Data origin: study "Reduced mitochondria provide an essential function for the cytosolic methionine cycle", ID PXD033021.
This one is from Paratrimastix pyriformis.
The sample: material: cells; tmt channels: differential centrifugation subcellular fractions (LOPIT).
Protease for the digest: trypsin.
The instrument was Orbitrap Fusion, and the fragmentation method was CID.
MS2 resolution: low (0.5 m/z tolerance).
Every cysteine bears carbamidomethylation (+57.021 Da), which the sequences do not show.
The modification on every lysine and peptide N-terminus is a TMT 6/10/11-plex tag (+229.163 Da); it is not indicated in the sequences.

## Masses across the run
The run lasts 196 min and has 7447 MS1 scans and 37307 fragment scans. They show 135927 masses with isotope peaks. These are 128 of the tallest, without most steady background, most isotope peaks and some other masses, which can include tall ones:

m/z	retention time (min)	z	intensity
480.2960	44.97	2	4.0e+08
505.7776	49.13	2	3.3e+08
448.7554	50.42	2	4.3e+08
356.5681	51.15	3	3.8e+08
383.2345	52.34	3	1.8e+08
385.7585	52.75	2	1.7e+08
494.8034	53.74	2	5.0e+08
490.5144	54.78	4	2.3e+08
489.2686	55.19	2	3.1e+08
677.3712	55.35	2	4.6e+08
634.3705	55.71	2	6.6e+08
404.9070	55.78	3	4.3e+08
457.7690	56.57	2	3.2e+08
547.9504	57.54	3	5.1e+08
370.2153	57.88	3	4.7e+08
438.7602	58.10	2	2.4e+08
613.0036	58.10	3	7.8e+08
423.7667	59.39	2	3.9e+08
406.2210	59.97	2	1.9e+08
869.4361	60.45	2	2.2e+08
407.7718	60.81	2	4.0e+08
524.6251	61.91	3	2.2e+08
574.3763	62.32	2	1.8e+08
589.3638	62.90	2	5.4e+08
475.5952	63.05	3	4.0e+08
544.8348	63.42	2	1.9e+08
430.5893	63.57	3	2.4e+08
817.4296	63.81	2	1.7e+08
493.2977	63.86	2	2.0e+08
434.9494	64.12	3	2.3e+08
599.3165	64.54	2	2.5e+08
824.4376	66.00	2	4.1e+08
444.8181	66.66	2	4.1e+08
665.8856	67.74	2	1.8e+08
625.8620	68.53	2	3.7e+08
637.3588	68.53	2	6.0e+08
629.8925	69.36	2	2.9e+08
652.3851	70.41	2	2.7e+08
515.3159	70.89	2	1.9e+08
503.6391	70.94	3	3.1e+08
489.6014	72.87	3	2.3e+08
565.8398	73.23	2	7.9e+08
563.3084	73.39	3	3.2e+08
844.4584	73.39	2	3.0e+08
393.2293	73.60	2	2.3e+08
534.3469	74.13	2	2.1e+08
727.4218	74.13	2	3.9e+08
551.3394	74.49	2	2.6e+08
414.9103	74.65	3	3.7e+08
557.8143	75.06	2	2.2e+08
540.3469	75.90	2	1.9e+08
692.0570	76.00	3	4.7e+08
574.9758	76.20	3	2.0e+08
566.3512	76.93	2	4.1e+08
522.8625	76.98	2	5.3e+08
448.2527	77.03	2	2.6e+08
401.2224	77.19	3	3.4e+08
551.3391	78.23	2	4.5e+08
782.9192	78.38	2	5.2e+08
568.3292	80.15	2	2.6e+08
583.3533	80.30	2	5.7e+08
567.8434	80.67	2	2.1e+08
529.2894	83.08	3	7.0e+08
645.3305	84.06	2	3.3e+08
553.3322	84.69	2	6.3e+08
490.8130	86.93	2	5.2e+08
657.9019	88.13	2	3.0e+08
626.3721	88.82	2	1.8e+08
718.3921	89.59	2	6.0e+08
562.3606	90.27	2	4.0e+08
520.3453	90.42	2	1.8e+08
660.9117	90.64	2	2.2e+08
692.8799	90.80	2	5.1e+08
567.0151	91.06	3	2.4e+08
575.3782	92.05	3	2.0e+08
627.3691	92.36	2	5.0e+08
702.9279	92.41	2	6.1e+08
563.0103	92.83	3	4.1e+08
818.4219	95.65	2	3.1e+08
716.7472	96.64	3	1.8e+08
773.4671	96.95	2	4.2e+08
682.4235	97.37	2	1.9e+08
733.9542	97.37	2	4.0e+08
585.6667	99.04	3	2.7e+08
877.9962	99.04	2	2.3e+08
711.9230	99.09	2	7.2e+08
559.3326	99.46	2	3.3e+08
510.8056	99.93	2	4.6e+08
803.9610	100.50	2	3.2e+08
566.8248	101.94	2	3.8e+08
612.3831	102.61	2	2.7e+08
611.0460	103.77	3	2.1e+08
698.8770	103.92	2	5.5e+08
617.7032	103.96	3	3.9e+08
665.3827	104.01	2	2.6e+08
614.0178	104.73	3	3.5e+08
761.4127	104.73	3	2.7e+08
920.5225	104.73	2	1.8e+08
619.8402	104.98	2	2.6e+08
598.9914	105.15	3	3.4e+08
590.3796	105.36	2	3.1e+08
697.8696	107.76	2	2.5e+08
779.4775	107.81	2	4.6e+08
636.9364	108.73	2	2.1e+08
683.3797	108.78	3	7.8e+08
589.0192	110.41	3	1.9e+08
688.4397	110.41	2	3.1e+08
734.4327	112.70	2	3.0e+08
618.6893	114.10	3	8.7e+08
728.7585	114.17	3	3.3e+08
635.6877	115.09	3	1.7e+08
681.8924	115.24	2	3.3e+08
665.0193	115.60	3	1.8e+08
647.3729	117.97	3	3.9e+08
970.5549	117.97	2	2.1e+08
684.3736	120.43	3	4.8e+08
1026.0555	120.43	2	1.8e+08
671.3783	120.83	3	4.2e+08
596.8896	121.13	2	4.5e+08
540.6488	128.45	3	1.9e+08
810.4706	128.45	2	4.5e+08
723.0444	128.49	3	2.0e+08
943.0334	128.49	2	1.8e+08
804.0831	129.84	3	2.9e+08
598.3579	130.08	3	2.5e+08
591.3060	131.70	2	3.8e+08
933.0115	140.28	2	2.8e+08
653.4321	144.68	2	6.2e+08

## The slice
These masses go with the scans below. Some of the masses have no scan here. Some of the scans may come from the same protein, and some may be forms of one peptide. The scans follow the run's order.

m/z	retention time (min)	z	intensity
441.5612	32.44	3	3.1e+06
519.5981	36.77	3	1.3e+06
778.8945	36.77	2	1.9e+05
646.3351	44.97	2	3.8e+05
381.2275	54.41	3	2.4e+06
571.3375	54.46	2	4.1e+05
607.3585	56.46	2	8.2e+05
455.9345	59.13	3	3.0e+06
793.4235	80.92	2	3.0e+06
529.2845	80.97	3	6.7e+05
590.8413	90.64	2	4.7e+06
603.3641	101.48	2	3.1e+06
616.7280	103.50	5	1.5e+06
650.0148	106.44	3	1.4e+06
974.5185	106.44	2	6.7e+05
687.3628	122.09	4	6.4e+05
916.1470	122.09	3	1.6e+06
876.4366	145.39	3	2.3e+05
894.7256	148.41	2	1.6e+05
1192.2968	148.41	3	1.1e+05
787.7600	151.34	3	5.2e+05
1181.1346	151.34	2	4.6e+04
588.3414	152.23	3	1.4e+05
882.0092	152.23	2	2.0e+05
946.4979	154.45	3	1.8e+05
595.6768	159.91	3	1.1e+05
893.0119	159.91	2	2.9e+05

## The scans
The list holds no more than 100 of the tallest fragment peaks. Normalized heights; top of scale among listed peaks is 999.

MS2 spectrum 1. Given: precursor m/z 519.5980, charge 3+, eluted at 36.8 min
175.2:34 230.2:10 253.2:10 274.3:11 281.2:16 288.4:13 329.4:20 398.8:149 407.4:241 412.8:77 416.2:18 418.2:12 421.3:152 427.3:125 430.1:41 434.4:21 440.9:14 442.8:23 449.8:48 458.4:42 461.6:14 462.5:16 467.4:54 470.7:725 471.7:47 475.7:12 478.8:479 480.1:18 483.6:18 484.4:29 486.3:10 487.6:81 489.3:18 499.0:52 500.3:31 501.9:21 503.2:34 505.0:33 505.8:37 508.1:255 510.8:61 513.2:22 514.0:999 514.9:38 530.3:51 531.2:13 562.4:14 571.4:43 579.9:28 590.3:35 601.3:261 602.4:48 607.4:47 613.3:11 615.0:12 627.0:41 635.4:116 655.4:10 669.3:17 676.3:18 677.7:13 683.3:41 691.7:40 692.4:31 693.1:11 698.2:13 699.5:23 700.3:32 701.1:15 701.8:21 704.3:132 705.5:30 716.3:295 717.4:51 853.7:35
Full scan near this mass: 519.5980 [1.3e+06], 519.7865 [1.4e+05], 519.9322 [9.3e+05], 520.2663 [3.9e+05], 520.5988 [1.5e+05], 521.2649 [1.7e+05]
Labelled peaks: 175.2 [y1], 329.4 [b1], 421.3 [b5^2], 427.3 [y7^2], 478.8 [b6^2], 484.4 [y8^2], 530.3 [y4], 531.2 [y4 isotope], 571.4 [b8^2], 590.3 [b3], 601.3 [y5], 602.4 [y5 isotope], 635.4 [b9^2], 704.3 [b4], 705.5 [b4 isotope], 716.3 [y6], 717.4 [y6 isotope]
Candidate: VTCNHDANQIR, probability 99%

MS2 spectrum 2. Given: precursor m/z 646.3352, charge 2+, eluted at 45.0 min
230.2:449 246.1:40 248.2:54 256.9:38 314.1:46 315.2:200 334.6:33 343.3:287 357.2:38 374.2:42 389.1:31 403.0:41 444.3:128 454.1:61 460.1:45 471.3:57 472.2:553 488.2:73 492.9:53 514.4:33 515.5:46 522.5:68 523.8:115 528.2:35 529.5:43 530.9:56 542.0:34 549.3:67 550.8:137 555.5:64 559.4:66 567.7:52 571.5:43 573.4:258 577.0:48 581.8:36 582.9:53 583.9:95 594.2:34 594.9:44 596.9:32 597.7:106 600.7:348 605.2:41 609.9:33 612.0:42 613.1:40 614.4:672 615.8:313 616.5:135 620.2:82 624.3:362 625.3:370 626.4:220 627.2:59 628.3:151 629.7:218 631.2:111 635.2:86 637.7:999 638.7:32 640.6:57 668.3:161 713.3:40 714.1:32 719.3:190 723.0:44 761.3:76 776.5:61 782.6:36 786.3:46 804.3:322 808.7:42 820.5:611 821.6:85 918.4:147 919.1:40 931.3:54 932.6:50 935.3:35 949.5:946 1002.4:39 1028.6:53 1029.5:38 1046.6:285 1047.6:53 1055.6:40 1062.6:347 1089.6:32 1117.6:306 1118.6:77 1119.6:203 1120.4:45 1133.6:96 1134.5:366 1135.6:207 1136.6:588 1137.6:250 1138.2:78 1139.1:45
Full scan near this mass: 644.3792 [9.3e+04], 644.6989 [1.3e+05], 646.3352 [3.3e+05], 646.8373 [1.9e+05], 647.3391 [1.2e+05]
Labelled peaks: 246.1 [y2], 315.2 [a1], 343.3 [b1], 357.2 [y3-NH3], 374.2 [y3], 444.3 [a2], 471.3 [y4-NH3], 472.2 [b2], 488.2 [y4], 555.5 [b3-H2O], 573.4 [b3], 616.5 [a4], 631.2 [y5-NH3], 637.7 [parent-H2O^2], 719.3 [y6], 786.3 [b5-H2O], 804.3 [b5], 820.5 [y7], 821.6 [y7 isotope], 918.4 [b6], 949.5 [y8], 1028.6 [b7-H2O], 1046.6 [b7], 1047.6 [b7 isotope], 1117.6 [b8], 1118.6 [b8 isotope]
Candidate: IETACNQAR, probability 99%

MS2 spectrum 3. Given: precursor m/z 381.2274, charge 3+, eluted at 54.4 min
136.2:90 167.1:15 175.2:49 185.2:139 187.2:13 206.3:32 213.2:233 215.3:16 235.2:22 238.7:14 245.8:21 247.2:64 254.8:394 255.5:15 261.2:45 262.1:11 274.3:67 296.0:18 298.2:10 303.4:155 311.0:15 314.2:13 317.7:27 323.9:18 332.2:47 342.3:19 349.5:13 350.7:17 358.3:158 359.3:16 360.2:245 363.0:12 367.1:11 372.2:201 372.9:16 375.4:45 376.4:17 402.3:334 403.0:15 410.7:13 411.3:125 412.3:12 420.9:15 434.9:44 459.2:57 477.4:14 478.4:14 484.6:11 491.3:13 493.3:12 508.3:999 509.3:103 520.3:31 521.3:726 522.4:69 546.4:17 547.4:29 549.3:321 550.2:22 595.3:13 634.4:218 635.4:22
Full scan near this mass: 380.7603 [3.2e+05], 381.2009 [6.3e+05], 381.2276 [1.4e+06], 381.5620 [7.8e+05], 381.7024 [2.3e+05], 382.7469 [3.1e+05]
Labelled peaks: 136.2 [immonium Y], 175.2 [y1], 206.3 [y3^2], 254.8 [y4^2], 274.3 [y2], 358.3 [b1], 359.3 [b1 isotope], 375.4 [parent-H2O^3], 411.3 [y3], 412.3 [y3 isotope], 434.9 [b5^2], 508.3 [y4], 509.3 [y4 isotope], 521.3 [b2], 522.4 [b2 isotope], 634.4 [b3], 635.4 [b3 isotope]
Candidate: QYLPHVR, probability 99%

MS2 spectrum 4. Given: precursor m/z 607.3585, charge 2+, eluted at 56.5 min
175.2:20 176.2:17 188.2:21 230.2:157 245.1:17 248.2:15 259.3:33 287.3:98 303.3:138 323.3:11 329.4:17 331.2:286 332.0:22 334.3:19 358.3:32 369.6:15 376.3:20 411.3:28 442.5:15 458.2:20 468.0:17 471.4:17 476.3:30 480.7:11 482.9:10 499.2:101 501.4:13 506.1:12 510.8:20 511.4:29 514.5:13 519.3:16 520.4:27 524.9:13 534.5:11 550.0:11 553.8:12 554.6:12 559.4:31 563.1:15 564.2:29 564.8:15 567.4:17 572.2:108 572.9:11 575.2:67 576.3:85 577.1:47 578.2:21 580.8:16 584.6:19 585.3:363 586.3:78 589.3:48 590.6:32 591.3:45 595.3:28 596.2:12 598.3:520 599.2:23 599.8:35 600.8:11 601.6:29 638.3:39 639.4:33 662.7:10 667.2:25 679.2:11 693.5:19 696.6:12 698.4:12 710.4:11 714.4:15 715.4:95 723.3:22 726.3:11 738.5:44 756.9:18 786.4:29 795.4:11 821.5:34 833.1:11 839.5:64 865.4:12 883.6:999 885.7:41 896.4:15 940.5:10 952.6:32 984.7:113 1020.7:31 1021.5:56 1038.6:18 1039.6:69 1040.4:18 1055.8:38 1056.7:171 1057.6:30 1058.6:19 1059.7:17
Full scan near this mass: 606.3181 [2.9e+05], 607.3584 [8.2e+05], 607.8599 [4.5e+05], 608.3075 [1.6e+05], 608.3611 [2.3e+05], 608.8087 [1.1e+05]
Labelled peaks: 303.3 [a1], 331.2 [b1], 476.3 [y4], 499.2 [b3], 598.3 [parent-H2O^2], 715.4 [y7], 738.5 [b6], 786.4 [y8], 821.5 [b7-H2O], 839.5 [b7], 883.6 [y9], 952.6 [b8], 1021.5 [b9-H2O], 1039.6 [b9], 1040.4 [b9 isotope]
Candidate: TPAPAATISR, probability 95%

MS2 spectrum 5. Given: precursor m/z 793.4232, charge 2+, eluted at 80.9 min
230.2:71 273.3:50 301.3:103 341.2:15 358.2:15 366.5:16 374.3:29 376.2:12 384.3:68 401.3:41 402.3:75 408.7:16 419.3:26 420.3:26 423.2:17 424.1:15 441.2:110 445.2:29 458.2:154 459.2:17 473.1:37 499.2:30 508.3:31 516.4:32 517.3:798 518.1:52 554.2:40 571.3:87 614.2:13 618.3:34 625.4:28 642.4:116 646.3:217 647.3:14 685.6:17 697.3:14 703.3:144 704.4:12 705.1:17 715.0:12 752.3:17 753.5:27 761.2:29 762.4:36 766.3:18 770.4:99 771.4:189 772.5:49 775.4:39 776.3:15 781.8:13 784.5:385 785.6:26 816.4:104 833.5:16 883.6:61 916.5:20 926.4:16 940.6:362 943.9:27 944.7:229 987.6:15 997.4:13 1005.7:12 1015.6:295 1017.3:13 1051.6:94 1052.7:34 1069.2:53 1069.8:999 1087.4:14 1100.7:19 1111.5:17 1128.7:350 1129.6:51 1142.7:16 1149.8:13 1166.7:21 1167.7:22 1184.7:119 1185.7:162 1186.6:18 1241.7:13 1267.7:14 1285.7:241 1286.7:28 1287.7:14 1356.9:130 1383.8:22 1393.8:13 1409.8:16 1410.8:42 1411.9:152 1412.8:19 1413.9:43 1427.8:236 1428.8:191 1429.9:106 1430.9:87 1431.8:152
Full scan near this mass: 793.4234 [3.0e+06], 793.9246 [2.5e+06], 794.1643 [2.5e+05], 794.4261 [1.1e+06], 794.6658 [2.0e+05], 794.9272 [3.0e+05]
Labelled peaks: 273.3 [a1], 301.3 [b1], 374.3 [a2], 401.3 [y3], 402.3 [b2], 441.2 [y4-NH3], 458.2 [y4], 459.2 [y4 isotope], 499.2 [b3-H2O], 517.3 [b3], 518.1 [b3 isotope], 571.3 [y5], 618.3 [a4], 625.4 [y6-NH3], 642.4 [y6], 646.3 [b4], 647.3 [b4 isotope], 703.3 [b5], 704.4 [b5 isotope], 753.5 [y7-NH3], 770.4 [y7], 784.5 [parent-H2O^2], 816.4 [b6], 883.6 [y8], 940.6 [y9], 944.7 [b7], 1015.6 [b8], 1051.6 [y10-H2O], 1069.8 [y10], 1128.7 [b9], 1129.6 [b9 isotope], 1166.7 [y11-H2O], 1184.7 [y11], 1185.7 [b10], 1186.6 [b10 isotope], 1285.7 [y12], 1286.7 [y12 isotope], 1383.8 [a12], 1411.9 [b12], 1412.8 [b12 isotope]
Candidate: ATDEGLQALGPER, probability 99%

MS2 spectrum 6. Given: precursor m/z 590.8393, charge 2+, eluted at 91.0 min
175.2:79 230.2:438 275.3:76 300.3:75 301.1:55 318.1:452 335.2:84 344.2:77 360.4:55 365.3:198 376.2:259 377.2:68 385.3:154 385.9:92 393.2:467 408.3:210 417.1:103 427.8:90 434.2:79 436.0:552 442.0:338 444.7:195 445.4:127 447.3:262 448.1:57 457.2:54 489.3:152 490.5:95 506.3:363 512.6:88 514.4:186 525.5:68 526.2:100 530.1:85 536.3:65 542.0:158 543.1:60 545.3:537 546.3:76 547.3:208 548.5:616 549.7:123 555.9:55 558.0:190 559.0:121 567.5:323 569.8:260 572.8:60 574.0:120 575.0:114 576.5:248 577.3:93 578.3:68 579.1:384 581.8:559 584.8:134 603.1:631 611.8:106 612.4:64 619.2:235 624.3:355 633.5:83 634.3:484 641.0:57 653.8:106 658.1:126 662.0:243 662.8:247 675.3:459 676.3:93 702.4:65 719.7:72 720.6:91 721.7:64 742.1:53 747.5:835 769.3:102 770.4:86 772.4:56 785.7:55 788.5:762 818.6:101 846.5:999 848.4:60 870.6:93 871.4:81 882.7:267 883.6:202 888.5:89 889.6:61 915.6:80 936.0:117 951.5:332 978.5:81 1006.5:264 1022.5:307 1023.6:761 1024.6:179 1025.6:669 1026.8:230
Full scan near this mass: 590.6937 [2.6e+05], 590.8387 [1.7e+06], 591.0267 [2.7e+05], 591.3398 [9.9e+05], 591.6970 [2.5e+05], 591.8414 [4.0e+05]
Labelled peaks: 175.2 [y1], 335.2 [y2], 365.3 [a1], 393.2 [b1], 434.2 [y3], 506.3 [b2], 547.3 [y4], 581.8 [parent-H2O^2], 634.3 [b3], 675.3 [y5], 676.3 [y5 isotope], 747.5 [b4], 788.5 [y6], 846.5 [b5], 978.5 [a6], 1006.5 [b6]
Candidate: YLQLVCR, probability 99%

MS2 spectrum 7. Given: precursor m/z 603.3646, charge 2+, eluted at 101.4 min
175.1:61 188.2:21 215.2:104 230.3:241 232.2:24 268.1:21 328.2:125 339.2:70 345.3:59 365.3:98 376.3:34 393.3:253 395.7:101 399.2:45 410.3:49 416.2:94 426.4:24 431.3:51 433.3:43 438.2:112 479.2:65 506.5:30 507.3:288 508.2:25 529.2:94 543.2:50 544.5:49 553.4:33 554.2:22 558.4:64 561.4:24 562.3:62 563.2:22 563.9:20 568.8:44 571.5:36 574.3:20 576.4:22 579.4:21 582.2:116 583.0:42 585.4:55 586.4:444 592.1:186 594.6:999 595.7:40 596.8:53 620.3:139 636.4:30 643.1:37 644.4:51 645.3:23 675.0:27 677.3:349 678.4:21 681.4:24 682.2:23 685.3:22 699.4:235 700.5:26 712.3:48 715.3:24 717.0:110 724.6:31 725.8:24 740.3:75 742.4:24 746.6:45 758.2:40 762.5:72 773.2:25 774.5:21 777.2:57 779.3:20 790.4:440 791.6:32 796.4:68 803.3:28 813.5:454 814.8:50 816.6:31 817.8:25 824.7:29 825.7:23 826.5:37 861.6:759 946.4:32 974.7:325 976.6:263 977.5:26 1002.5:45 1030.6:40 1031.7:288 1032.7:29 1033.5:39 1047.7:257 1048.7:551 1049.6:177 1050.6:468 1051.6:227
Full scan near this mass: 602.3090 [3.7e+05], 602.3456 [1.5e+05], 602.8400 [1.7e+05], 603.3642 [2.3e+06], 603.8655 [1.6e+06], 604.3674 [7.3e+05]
Labelled peaks: 175.1 [y1], 215.2 [y2-NH3], 232.2 [y2], 328.2 [y3-NH3], 345.3 [y3], 365.3 [a1], 393.3 [b1], 399.2 [y4-NH3], 416.2 [y4], 479.2 [a2], 507.3 [b2], 508.2 [b2 isotope], 586.4 [y6], 594.6 [parent-H2O^2], 620.3 [b3], 677.3 [b4], 678.4 [b4 isotope], 699.4 [y7], 700.5 [y7 isotope], 790.4 [b5], 791.6 [b5 isotope], 813.5 [y8], 861.6 [b6], 974.7 [b7], 1031.7 [b8], 1032.7 [b8 isotope]
Candidate: YNLGLALGR, probability 99%

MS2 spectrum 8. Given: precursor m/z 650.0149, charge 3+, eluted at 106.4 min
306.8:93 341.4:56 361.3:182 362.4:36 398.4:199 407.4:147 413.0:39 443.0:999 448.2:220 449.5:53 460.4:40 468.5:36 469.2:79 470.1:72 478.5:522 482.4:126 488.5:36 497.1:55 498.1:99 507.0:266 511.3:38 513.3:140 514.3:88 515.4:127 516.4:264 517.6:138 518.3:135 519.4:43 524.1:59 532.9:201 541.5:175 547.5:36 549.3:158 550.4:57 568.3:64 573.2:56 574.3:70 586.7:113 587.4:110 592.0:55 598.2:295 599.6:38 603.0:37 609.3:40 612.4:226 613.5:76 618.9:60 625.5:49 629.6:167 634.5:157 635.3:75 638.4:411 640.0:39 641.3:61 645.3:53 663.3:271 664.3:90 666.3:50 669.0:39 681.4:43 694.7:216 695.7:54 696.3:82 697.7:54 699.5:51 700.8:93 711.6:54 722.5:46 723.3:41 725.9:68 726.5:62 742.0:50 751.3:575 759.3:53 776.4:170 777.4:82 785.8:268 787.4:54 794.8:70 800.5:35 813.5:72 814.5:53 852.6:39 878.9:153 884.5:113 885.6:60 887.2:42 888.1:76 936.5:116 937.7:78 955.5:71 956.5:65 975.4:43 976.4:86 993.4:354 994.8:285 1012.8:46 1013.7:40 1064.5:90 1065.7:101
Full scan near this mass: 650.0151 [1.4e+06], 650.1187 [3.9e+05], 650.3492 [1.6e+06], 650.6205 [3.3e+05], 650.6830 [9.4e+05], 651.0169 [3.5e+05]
Labelled peaks: 361.3 [y2], 362.4 [y2 isotope], 443.0 [b7^2], 448.2 [y3], 478.5 [b8^2], 507.0 [b9^2], 513.3 [b3], 532.9 [y9^2], 549.3 [y4], 550.4 [y4 isotope], 568.3 [y10^2], 586.7 [b10^2], 612.4 [b4], 613.5 [b4 isotope], 634.5 [b11-H2O^2], 645.3 [y5-H2O], 663.3 [y5], 664.3 [y5 isotope], 699.5 [b5], 700.8 [b12^2], 751.3 [b13^2], 759.3 [y6-NH3], 776.4 [y6], 777.4 [y6 isotope], 813.5 [b6], 884.5 [b7], 885.6 [b7 isotope], 936.5 [y7], 955.5 [b8], 976.4 [y8-NH3], 993.4 [y8], 1064.5 [y9]
Candidate: AVIVSNAAGCLNTSWR, probability 99%

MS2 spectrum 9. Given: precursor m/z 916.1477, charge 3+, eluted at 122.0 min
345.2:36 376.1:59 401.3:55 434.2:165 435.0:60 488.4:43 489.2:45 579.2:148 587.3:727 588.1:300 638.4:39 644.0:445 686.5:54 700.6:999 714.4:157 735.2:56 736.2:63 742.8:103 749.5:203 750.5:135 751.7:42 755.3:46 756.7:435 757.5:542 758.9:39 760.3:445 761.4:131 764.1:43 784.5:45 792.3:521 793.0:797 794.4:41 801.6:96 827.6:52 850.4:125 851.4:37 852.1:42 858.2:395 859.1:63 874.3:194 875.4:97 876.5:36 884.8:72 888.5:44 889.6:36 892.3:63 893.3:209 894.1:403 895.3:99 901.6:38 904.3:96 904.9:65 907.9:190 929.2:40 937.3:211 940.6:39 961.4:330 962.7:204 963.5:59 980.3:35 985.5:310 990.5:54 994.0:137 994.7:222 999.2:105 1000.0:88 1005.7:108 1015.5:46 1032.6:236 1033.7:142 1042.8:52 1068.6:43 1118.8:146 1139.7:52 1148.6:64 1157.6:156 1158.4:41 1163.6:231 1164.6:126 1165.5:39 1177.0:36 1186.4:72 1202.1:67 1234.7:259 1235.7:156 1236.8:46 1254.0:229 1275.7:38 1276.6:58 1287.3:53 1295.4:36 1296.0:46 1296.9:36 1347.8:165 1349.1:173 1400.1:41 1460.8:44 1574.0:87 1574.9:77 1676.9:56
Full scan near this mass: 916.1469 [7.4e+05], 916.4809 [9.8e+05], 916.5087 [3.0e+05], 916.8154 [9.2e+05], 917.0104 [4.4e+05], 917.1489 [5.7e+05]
Labelled peaks: 345.2 [b1], 401.3 [b3^2], 434.2 [y4], 435.0 [y4 isotope], 587.3 [b6^2], 644.0 [b7^2], 700.6 [b8^2], 760.3 [y7], 761.4 [y7 isotope], 784.5 [b3-NH3], 792.3 [b10^2], 801.6 [b3], 858.2 [b11^2], 874.3 [y8], 875.4 [y8 isotope], 937.3 [b13^2], 961.4 [y9], 994.0 [b14^2], 1032.6 [y10], 1033.7 [y10 isotope], 1042.8 [b15^2], 1157.6 [b17^2], 1163.6 [y11], 1164.6 [y11 isotope], 1234.7 [y12], 1235.7 [y12 isotope], 1347.8 [y13], 1460.8 [y14], 1574.0 [y15], 1574.9 [y15 isotope]
Candidate: DVKPCDIIIAMASNPNDGTTR, probability 99%

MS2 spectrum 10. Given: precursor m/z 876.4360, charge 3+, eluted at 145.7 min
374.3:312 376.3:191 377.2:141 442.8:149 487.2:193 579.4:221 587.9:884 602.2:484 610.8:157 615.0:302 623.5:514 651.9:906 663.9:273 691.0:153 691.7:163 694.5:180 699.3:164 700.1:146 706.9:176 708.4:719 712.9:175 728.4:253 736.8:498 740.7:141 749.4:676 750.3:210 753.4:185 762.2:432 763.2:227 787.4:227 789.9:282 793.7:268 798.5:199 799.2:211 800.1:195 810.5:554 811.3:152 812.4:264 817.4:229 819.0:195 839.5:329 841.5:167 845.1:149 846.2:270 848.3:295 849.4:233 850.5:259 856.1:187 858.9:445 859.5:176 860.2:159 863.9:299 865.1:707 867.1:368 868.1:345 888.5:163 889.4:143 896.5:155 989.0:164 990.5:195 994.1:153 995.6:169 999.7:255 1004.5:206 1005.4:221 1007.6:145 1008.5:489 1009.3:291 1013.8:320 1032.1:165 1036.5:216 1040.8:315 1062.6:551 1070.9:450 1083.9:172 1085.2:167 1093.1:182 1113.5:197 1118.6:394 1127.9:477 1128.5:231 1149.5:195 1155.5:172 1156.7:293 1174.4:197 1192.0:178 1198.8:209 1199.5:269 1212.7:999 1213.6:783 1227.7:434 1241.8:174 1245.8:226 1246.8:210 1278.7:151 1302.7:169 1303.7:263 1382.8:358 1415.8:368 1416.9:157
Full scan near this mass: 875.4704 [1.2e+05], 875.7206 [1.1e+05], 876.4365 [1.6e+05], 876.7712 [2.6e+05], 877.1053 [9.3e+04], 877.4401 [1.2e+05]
Labelled peaks: 374.3 [y3], 487.2 [y4], 602.2 [y5], 623.5 [b11^2], 651.9 [b12^2], 708.4 [b13^2], 736.8 [b14^2], 749.4 [y6], 750.3 [y6 isotope], 810.5 [b15^2], 817.4 [b6], 888.5 [b7], 990.5 [y8-H2O], 1008.5 [y8], 1013.8 [b18^2], 1070.9 [b19^2], 1118.6 [b20-H2O^2], 1127.9 [b20^2], 1155.5 [y9], 1156.7 [b10-H2O], 1212.7 [y10], 1213.6 [y10 isotope], 1245.8 [b11], 1246.8 [b11 isotope], 1302.7 [b12], 1382.8 [y12], 1415.8 [b13], 1416.9 [b13 isotope]
Candidate: VLSCGAADNGAGIGFCVFDLQAR, probability 99%

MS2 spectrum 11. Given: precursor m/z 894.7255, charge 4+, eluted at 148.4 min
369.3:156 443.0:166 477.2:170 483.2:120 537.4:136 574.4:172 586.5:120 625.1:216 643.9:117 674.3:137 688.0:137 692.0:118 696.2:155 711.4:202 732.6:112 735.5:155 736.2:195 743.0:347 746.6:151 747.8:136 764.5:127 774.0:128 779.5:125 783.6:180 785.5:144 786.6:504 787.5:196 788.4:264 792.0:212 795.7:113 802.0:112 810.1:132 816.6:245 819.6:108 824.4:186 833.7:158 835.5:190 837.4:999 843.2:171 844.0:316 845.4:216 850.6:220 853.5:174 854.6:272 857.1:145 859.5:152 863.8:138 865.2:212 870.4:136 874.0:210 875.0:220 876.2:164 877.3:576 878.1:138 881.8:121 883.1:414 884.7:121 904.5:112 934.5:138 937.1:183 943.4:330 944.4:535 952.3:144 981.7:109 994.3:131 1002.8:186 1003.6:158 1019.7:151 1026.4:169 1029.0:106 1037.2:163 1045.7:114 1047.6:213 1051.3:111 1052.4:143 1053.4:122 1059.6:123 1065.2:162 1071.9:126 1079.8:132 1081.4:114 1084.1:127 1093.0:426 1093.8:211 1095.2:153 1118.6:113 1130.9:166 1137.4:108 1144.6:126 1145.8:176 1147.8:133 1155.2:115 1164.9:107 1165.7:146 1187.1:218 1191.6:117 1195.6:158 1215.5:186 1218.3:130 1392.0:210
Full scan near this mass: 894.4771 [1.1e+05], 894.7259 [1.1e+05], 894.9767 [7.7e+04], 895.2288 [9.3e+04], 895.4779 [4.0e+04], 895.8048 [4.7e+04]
Labelled peaks: 369.3 [y3], 483.2 [y4], 674.3 [b4], 711.4 [y6], 743.0 [y13^2], 786.6 [y14^2], 824.4 [y7], 837.4 [y15^2], 937.1 [y17^2], 943.4 [b16-H2O^2], 952.3 [b16^2], 1002.8 [b17^2], 1047.6 [b7], 1093.0 [y20^2], 1164.9 [y22^2], 1215.5 [y23^2]
Candidate: VETDLPYVTGSPTLTVTSPTTPYTLEVNPPR selected as M+1, probability 99%

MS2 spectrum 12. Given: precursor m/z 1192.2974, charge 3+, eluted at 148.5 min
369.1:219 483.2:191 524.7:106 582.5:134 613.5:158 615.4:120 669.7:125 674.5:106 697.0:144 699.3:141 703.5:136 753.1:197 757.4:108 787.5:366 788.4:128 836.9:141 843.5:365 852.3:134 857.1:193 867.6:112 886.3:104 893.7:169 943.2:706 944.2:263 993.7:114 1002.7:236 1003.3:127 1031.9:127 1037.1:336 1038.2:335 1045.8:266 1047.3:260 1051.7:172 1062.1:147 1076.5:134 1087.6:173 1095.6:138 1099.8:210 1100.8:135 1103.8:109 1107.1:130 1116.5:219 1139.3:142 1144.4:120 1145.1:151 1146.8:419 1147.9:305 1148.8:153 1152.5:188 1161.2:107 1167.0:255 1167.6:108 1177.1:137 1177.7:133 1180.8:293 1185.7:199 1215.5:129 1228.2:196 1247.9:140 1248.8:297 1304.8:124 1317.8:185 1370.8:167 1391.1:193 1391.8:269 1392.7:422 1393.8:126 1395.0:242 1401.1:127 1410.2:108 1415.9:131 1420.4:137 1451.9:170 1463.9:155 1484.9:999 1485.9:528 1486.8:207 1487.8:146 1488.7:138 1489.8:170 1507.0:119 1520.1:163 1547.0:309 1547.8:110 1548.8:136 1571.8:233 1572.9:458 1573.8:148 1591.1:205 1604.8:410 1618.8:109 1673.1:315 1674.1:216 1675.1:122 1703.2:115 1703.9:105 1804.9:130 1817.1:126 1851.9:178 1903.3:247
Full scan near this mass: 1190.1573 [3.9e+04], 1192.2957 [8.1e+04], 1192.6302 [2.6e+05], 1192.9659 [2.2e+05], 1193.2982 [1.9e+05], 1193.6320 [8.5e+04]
Labelled peaks: 369.1 [y3], 582.5 [y5], 674.5 [b4], 787.5 [b5], 788.4 [b5 isotope], 893.7 [b15-H2O^2], 943.2 [b16-H2O^2], 993.7 [y18^2 or b17-H2O^2], 1002.7 [b17^2], 1037.1 [b18-H2O^2], 1146.8 [b8], 1147.9 [b8 isotope], 1167.6 [y10-H2O], 1185.7 [y10], 1215.5 [y23^2], 1247.9 [b9], 1304.8 [b10], 1370.8 [y12-NH3], 1391.8 [b11], 1395.0 [y26^2], 1484.9 [y13], 1485.9 [y13 isotope], 1547.0 [b27^2], 1571.8 [y14], 1673.1 [y15], 1674.1 [y15 isotope], 1703.2 [b14], 1903.3 [b16]
Candidate: VETDLPYVTGSPTLTVTSPTTPYTLEVNPPR, probability 99%

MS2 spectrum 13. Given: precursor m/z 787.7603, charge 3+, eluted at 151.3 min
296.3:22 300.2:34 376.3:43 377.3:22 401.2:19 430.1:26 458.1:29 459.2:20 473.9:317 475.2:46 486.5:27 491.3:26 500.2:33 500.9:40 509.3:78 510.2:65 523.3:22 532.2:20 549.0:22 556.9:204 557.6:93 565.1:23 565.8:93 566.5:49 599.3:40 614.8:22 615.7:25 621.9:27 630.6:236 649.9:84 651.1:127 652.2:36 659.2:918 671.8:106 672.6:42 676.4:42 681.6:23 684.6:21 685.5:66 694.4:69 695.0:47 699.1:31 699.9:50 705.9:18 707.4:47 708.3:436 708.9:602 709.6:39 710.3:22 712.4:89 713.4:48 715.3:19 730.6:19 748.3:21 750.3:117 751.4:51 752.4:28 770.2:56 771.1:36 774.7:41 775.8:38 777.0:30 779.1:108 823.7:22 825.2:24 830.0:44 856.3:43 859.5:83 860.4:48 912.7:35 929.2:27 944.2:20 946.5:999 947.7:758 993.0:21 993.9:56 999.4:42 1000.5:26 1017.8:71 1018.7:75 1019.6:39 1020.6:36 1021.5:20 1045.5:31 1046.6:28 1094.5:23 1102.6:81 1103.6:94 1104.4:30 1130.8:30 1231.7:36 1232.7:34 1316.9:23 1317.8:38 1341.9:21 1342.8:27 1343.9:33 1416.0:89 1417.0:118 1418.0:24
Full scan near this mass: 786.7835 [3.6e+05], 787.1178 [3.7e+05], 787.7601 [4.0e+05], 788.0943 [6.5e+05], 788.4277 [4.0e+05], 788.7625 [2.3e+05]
Labelled peaks: 473.9 [y8^2], 491.3 [y4], 565.8 [b9^2], 599.3 [b4], 630.6 [b10^2], 649.9 [b11-H2O^2], 651.1 [y5], 652.2 [y5 isotope], 659.2 [b11^2], 694.4 [b5-H2O], 708.9 [b12^2], 712.4 [b5], 713.4 [b5 isotope], 750.3 [y6], 751.4 [y6 isotope], 859.5 [b6], 860.4 [b6 isotope], 946.5 [y8], 1045.5 [y9], 1102.6 [y10], 1130.8 [b9], 1416.0 [b12]
Candidate: AGQLLFGTLEGVPVVCMQGR, probability 99%

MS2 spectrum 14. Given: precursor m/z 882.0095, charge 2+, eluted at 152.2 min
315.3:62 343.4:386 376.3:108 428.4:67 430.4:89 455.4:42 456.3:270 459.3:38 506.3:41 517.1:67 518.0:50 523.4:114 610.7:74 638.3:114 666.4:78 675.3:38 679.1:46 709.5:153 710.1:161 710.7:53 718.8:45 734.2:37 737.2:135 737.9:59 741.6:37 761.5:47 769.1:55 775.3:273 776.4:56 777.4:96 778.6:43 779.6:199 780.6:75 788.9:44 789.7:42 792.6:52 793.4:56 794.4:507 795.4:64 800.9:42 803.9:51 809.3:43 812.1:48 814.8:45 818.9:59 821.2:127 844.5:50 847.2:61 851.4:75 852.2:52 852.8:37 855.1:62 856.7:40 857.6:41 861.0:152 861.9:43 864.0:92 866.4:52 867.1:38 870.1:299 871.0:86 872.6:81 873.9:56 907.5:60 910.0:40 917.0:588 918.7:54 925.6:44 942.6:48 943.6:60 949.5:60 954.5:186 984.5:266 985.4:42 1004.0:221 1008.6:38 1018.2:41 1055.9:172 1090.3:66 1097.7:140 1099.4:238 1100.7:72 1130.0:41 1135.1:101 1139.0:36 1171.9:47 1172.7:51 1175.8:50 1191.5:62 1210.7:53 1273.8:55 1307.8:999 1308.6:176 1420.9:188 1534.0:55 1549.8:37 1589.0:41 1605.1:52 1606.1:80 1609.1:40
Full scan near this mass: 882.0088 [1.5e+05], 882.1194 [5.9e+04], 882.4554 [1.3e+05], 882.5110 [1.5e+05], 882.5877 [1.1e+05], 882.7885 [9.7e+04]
Labelled peaks: 343.4 [b1], 428.4 [a2], 456.3 [b2], 779.6 [b5], 780.6 [b5 isotope], 821.2 [y8], 942.6 [b6], 984.5 [y9], 985.4 [y9 isotope], 1097.7 [y10], 1100.7 [b8], 1171.9 [b9], 1210.7 [y11], 1307.8 [y12], 1420.9 [y13], 1589.0 [b13]
Candidate: LLPLLYSAAMQSAR, probability 99%

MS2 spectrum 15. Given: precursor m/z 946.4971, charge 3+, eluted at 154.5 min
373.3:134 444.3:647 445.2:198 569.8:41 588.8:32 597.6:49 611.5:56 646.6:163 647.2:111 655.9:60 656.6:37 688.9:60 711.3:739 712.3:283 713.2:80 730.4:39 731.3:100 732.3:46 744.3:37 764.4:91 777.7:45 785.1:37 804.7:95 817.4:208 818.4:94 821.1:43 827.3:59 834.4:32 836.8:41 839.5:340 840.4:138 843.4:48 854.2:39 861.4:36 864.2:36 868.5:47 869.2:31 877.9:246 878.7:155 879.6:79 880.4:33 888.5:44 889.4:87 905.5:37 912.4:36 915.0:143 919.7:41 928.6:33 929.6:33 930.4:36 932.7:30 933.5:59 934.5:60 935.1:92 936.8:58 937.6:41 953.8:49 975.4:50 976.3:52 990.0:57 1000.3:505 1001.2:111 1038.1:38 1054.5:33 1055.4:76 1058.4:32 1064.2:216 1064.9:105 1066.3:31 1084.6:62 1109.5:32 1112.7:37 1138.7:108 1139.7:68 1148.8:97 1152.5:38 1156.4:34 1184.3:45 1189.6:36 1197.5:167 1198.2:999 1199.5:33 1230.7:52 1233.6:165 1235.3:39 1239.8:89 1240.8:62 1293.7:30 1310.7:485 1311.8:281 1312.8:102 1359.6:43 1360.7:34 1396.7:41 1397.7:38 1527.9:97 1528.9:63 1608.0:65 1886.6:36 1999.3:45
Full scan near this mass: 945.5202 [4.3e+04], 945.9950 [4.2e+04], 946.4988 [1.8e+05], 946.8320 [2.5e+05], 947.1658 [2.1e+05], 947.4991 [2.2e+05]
Labelled peaks: 373.3 [y3], 444.3 [y4], 445.2 [y4 isotope], 711.3 [y7], 712.3 [y7 isotope], 731.3 [b5], 732.3 [b5 isotope], 764.4 [y14^2], 804.7 [b13^2], 839.5 [y8], 840.4 [y8 isotope], 877.9 [b14^2], 975.4 [b7], 1000.3 [b16^2], 1064.2 [b17^2], 1112.7 [b18^2], 1138.7 [b8], 1139.7 [b8 isotope], 1197.5 [b20^2], 1230.7 [y11], 1239.8 [b9], 1240.8 [b9 isotope], 1310.7 [b10], 1311.8 [b10 isotope], 1359.6 [y12], 1360.7 [y12 isotope], 1527.9 [y14], 1528.9 [y14 isotope], 1608.0 [b13]
Candidate: VEVSSPFYTAPAEFMLQPAVAPTR, probability 90%

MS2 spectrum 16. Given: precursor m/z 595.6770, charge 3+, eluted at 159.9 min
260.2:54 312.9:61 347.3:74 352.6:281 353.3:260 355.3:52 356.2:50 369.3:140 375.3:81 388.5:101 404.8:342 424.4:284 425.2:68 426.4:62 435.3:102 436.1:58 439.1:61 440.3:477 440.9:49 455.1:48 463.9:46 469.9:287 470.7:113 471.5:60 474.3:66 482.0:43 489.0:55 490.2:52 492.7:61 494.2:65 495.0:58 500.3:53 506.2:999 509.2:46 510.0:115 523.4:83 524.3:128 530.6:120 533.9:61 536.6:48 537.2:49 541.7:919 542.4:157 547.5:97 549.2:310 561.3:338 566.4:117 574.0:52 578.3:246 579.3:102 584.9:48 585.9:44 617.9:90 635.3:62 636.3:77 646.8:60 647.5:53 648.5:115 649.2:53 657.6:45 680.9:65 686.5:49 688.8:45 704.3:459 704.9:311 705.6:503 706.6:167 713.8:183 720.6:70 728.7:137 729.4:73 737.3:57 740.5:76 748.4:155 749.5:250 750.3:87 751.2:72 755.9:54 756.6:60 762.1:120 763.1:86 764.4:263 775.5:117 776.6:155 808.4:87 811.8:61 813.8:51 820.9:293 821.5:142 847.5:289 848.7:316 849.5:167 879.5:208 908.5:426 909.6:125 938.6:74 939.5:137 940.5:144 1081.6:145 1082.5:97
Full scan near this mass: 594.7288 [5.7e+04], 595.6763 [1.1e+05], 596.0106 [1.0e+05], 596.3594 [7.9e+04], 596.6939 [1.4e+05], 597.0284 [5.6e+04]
Labelled peaks: 352.6 [y6^2], 388.5 [y7^2], 469.9 [y8^2], 494.2 [y4], 506.2 [b2], 541.7 [b7^2], 635.3 [b3], 704.3 [y6], 748.4 [b4], 775.5 [y7], 847.5 [b5], 938.6 [y8], 1081.6 [b7], 1082.5 [b7 isotope]
Candidate: LYELVYAPLFATR, probability 90%

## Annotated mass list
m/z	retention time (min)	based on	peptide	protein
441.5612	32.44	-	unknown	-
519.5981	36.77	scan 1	VTCNHDANQIR	Alpha-glucosidase 2 (A0ABQ8UNW1)
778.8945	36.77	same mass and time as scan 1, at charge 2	VTCNHDANQIR	Alpha-glucosidase 2 (A0ABQ8UNW1)
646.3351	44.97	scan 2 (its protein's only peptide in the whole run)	IETACNQAR	Uncharacterized protein (A0ABQ8UC66) (rests on one peptide)
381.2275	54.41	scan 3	QYLPHVR	Purine nucleoside phosphorylase DeoD-type (A0ABQ8UCD8)
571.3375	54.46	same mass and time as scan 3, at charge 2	QYLPHVR	Purine nucleoside phosphorylase DeoD-type (A0ABQ8UCD8)
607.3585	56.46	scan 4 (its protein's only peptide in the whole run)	TPAPAATISR	Uncharacterized protein (A0ABQ8UK89) (rests on one peptide)
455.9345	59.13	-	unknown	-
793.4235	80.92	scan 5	ATDEGLQALGPER	Alpha-glucosidase 2 (A0ABQ8UNW1)
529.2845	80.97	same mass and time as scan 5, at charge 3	ATDEGLQALGPER	Alpha-glucosidase 2 (A0ABQ8UNW1)
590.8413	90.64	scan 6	YLQLVCR	Intraflagellar transport protein 88 (A0ABQ8UNH2)
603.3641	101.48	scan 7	YNLGLALGR	Intraflagellar transport protein 88 (A0ABQ8UNH2)
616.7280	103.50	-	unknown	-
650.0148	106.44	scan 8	AVIVSNAAGCLNTSWR	Purine nucleoside phosphorylase (A0ABQ8UR69)
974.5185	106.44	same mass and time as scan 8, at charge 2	AVIVSNAAGCLNTSWR	Purine nucleoside phosphorylase (A0ABQ8UR69)
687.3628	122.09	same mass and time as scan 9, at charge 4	DVKPCDIIIAMASNPNDGTTR	Purine nucleoside phosphorylase DeoD-type (A0ABQ8UCD8)
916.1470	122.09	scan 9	DVKPCDIIIAMASNPNDGTTR	Purine nucleoside phosphorylase DeoD-type (A0ABQ8UCD8)
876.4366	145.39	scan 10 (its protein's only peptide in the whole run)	VLSCGAADNGAGIGFCVFDLQAR	Uncharacterized protein (A0ABQ8U954) (rests on one peptide)
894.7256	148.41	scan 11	VETDLPYVTGSPTLTVTSPTTPYTLEVNPPR selected as M+1	Flagellar associated protein (A0ABQ8U8S0)
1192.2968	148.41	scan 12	VETDLPYVTGSPTLTVTSPTTPYTLEVNPPR	Flagellar associated protein (A0ABQ8U8S0)
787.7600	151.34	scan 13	AGQLLFGTLEGVPVVCMQGR	Purine nucleoside phosphorylase (A0ABQ8UR69)
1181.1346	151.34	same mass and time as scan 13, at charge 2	AGQLLFGTLEGVPVVCMQGR	Purine nucleoside phosphorylase (A0ABQ8UR69)
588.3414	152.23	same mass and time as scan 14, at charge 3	LLPLLYSAAMQSAR	Alpha-glucosidase 2 (A0ABQ8UNW1)
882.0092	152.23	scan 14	LLPLLYSAAMQSAR	Alpha-glucosidase 2 (A0ABQ8UNW1)
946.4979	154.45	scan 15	VEVSSPFYTAPAEFMLQPAVAPTR	Flagellar associated protein (A0ABQ8U8S0)
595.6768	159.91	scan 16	LYELVYAPLFATR	Flagellar associated protein (A0ABQ8U8S0)
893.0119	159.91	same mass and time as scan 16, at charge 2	LYELVYAPLFATR	Flagellar associated protein (A0ABQ8U8S0)

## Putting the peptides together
- Scans 1, 5 and 14: 3 peptides of Alpha-glucosidase 2 (PAPYR_2703, A0ABQ8UNW1). These scans cover residues 81-91, 488-500 and 611-624 of its 905 residues.
- Scans 3 and 9: 2 peptides of Purine nucleoside phosphorylase DeoD-type (PAPYR_8343, A0ABQ8UCD8). These scans cover residues 110-137 of its 251 residues.
- Scans 6 and 7: 2 peptides of Intraflagellar transport protein 88 (PAPYR_3889, A0ABQ8UNH2). These scans cover residues 340-348 and 509-515 of its 534 residues.
- Scans 8 and 13: 2 peptides of Purine nucleoside phosphorylase (PAPYR_1748, A0ABQ8UR69). These scans cover residues 70-89 and 115-130 of its 291 residues.
- Scans 11, 12, 15 and 16: 3 peptides of Flagellar associated protein (PAPYR_9295, A0ABQ8U8S0). These scans cover residues 371-394, 654-684 and 761-773 of its 1511 residues.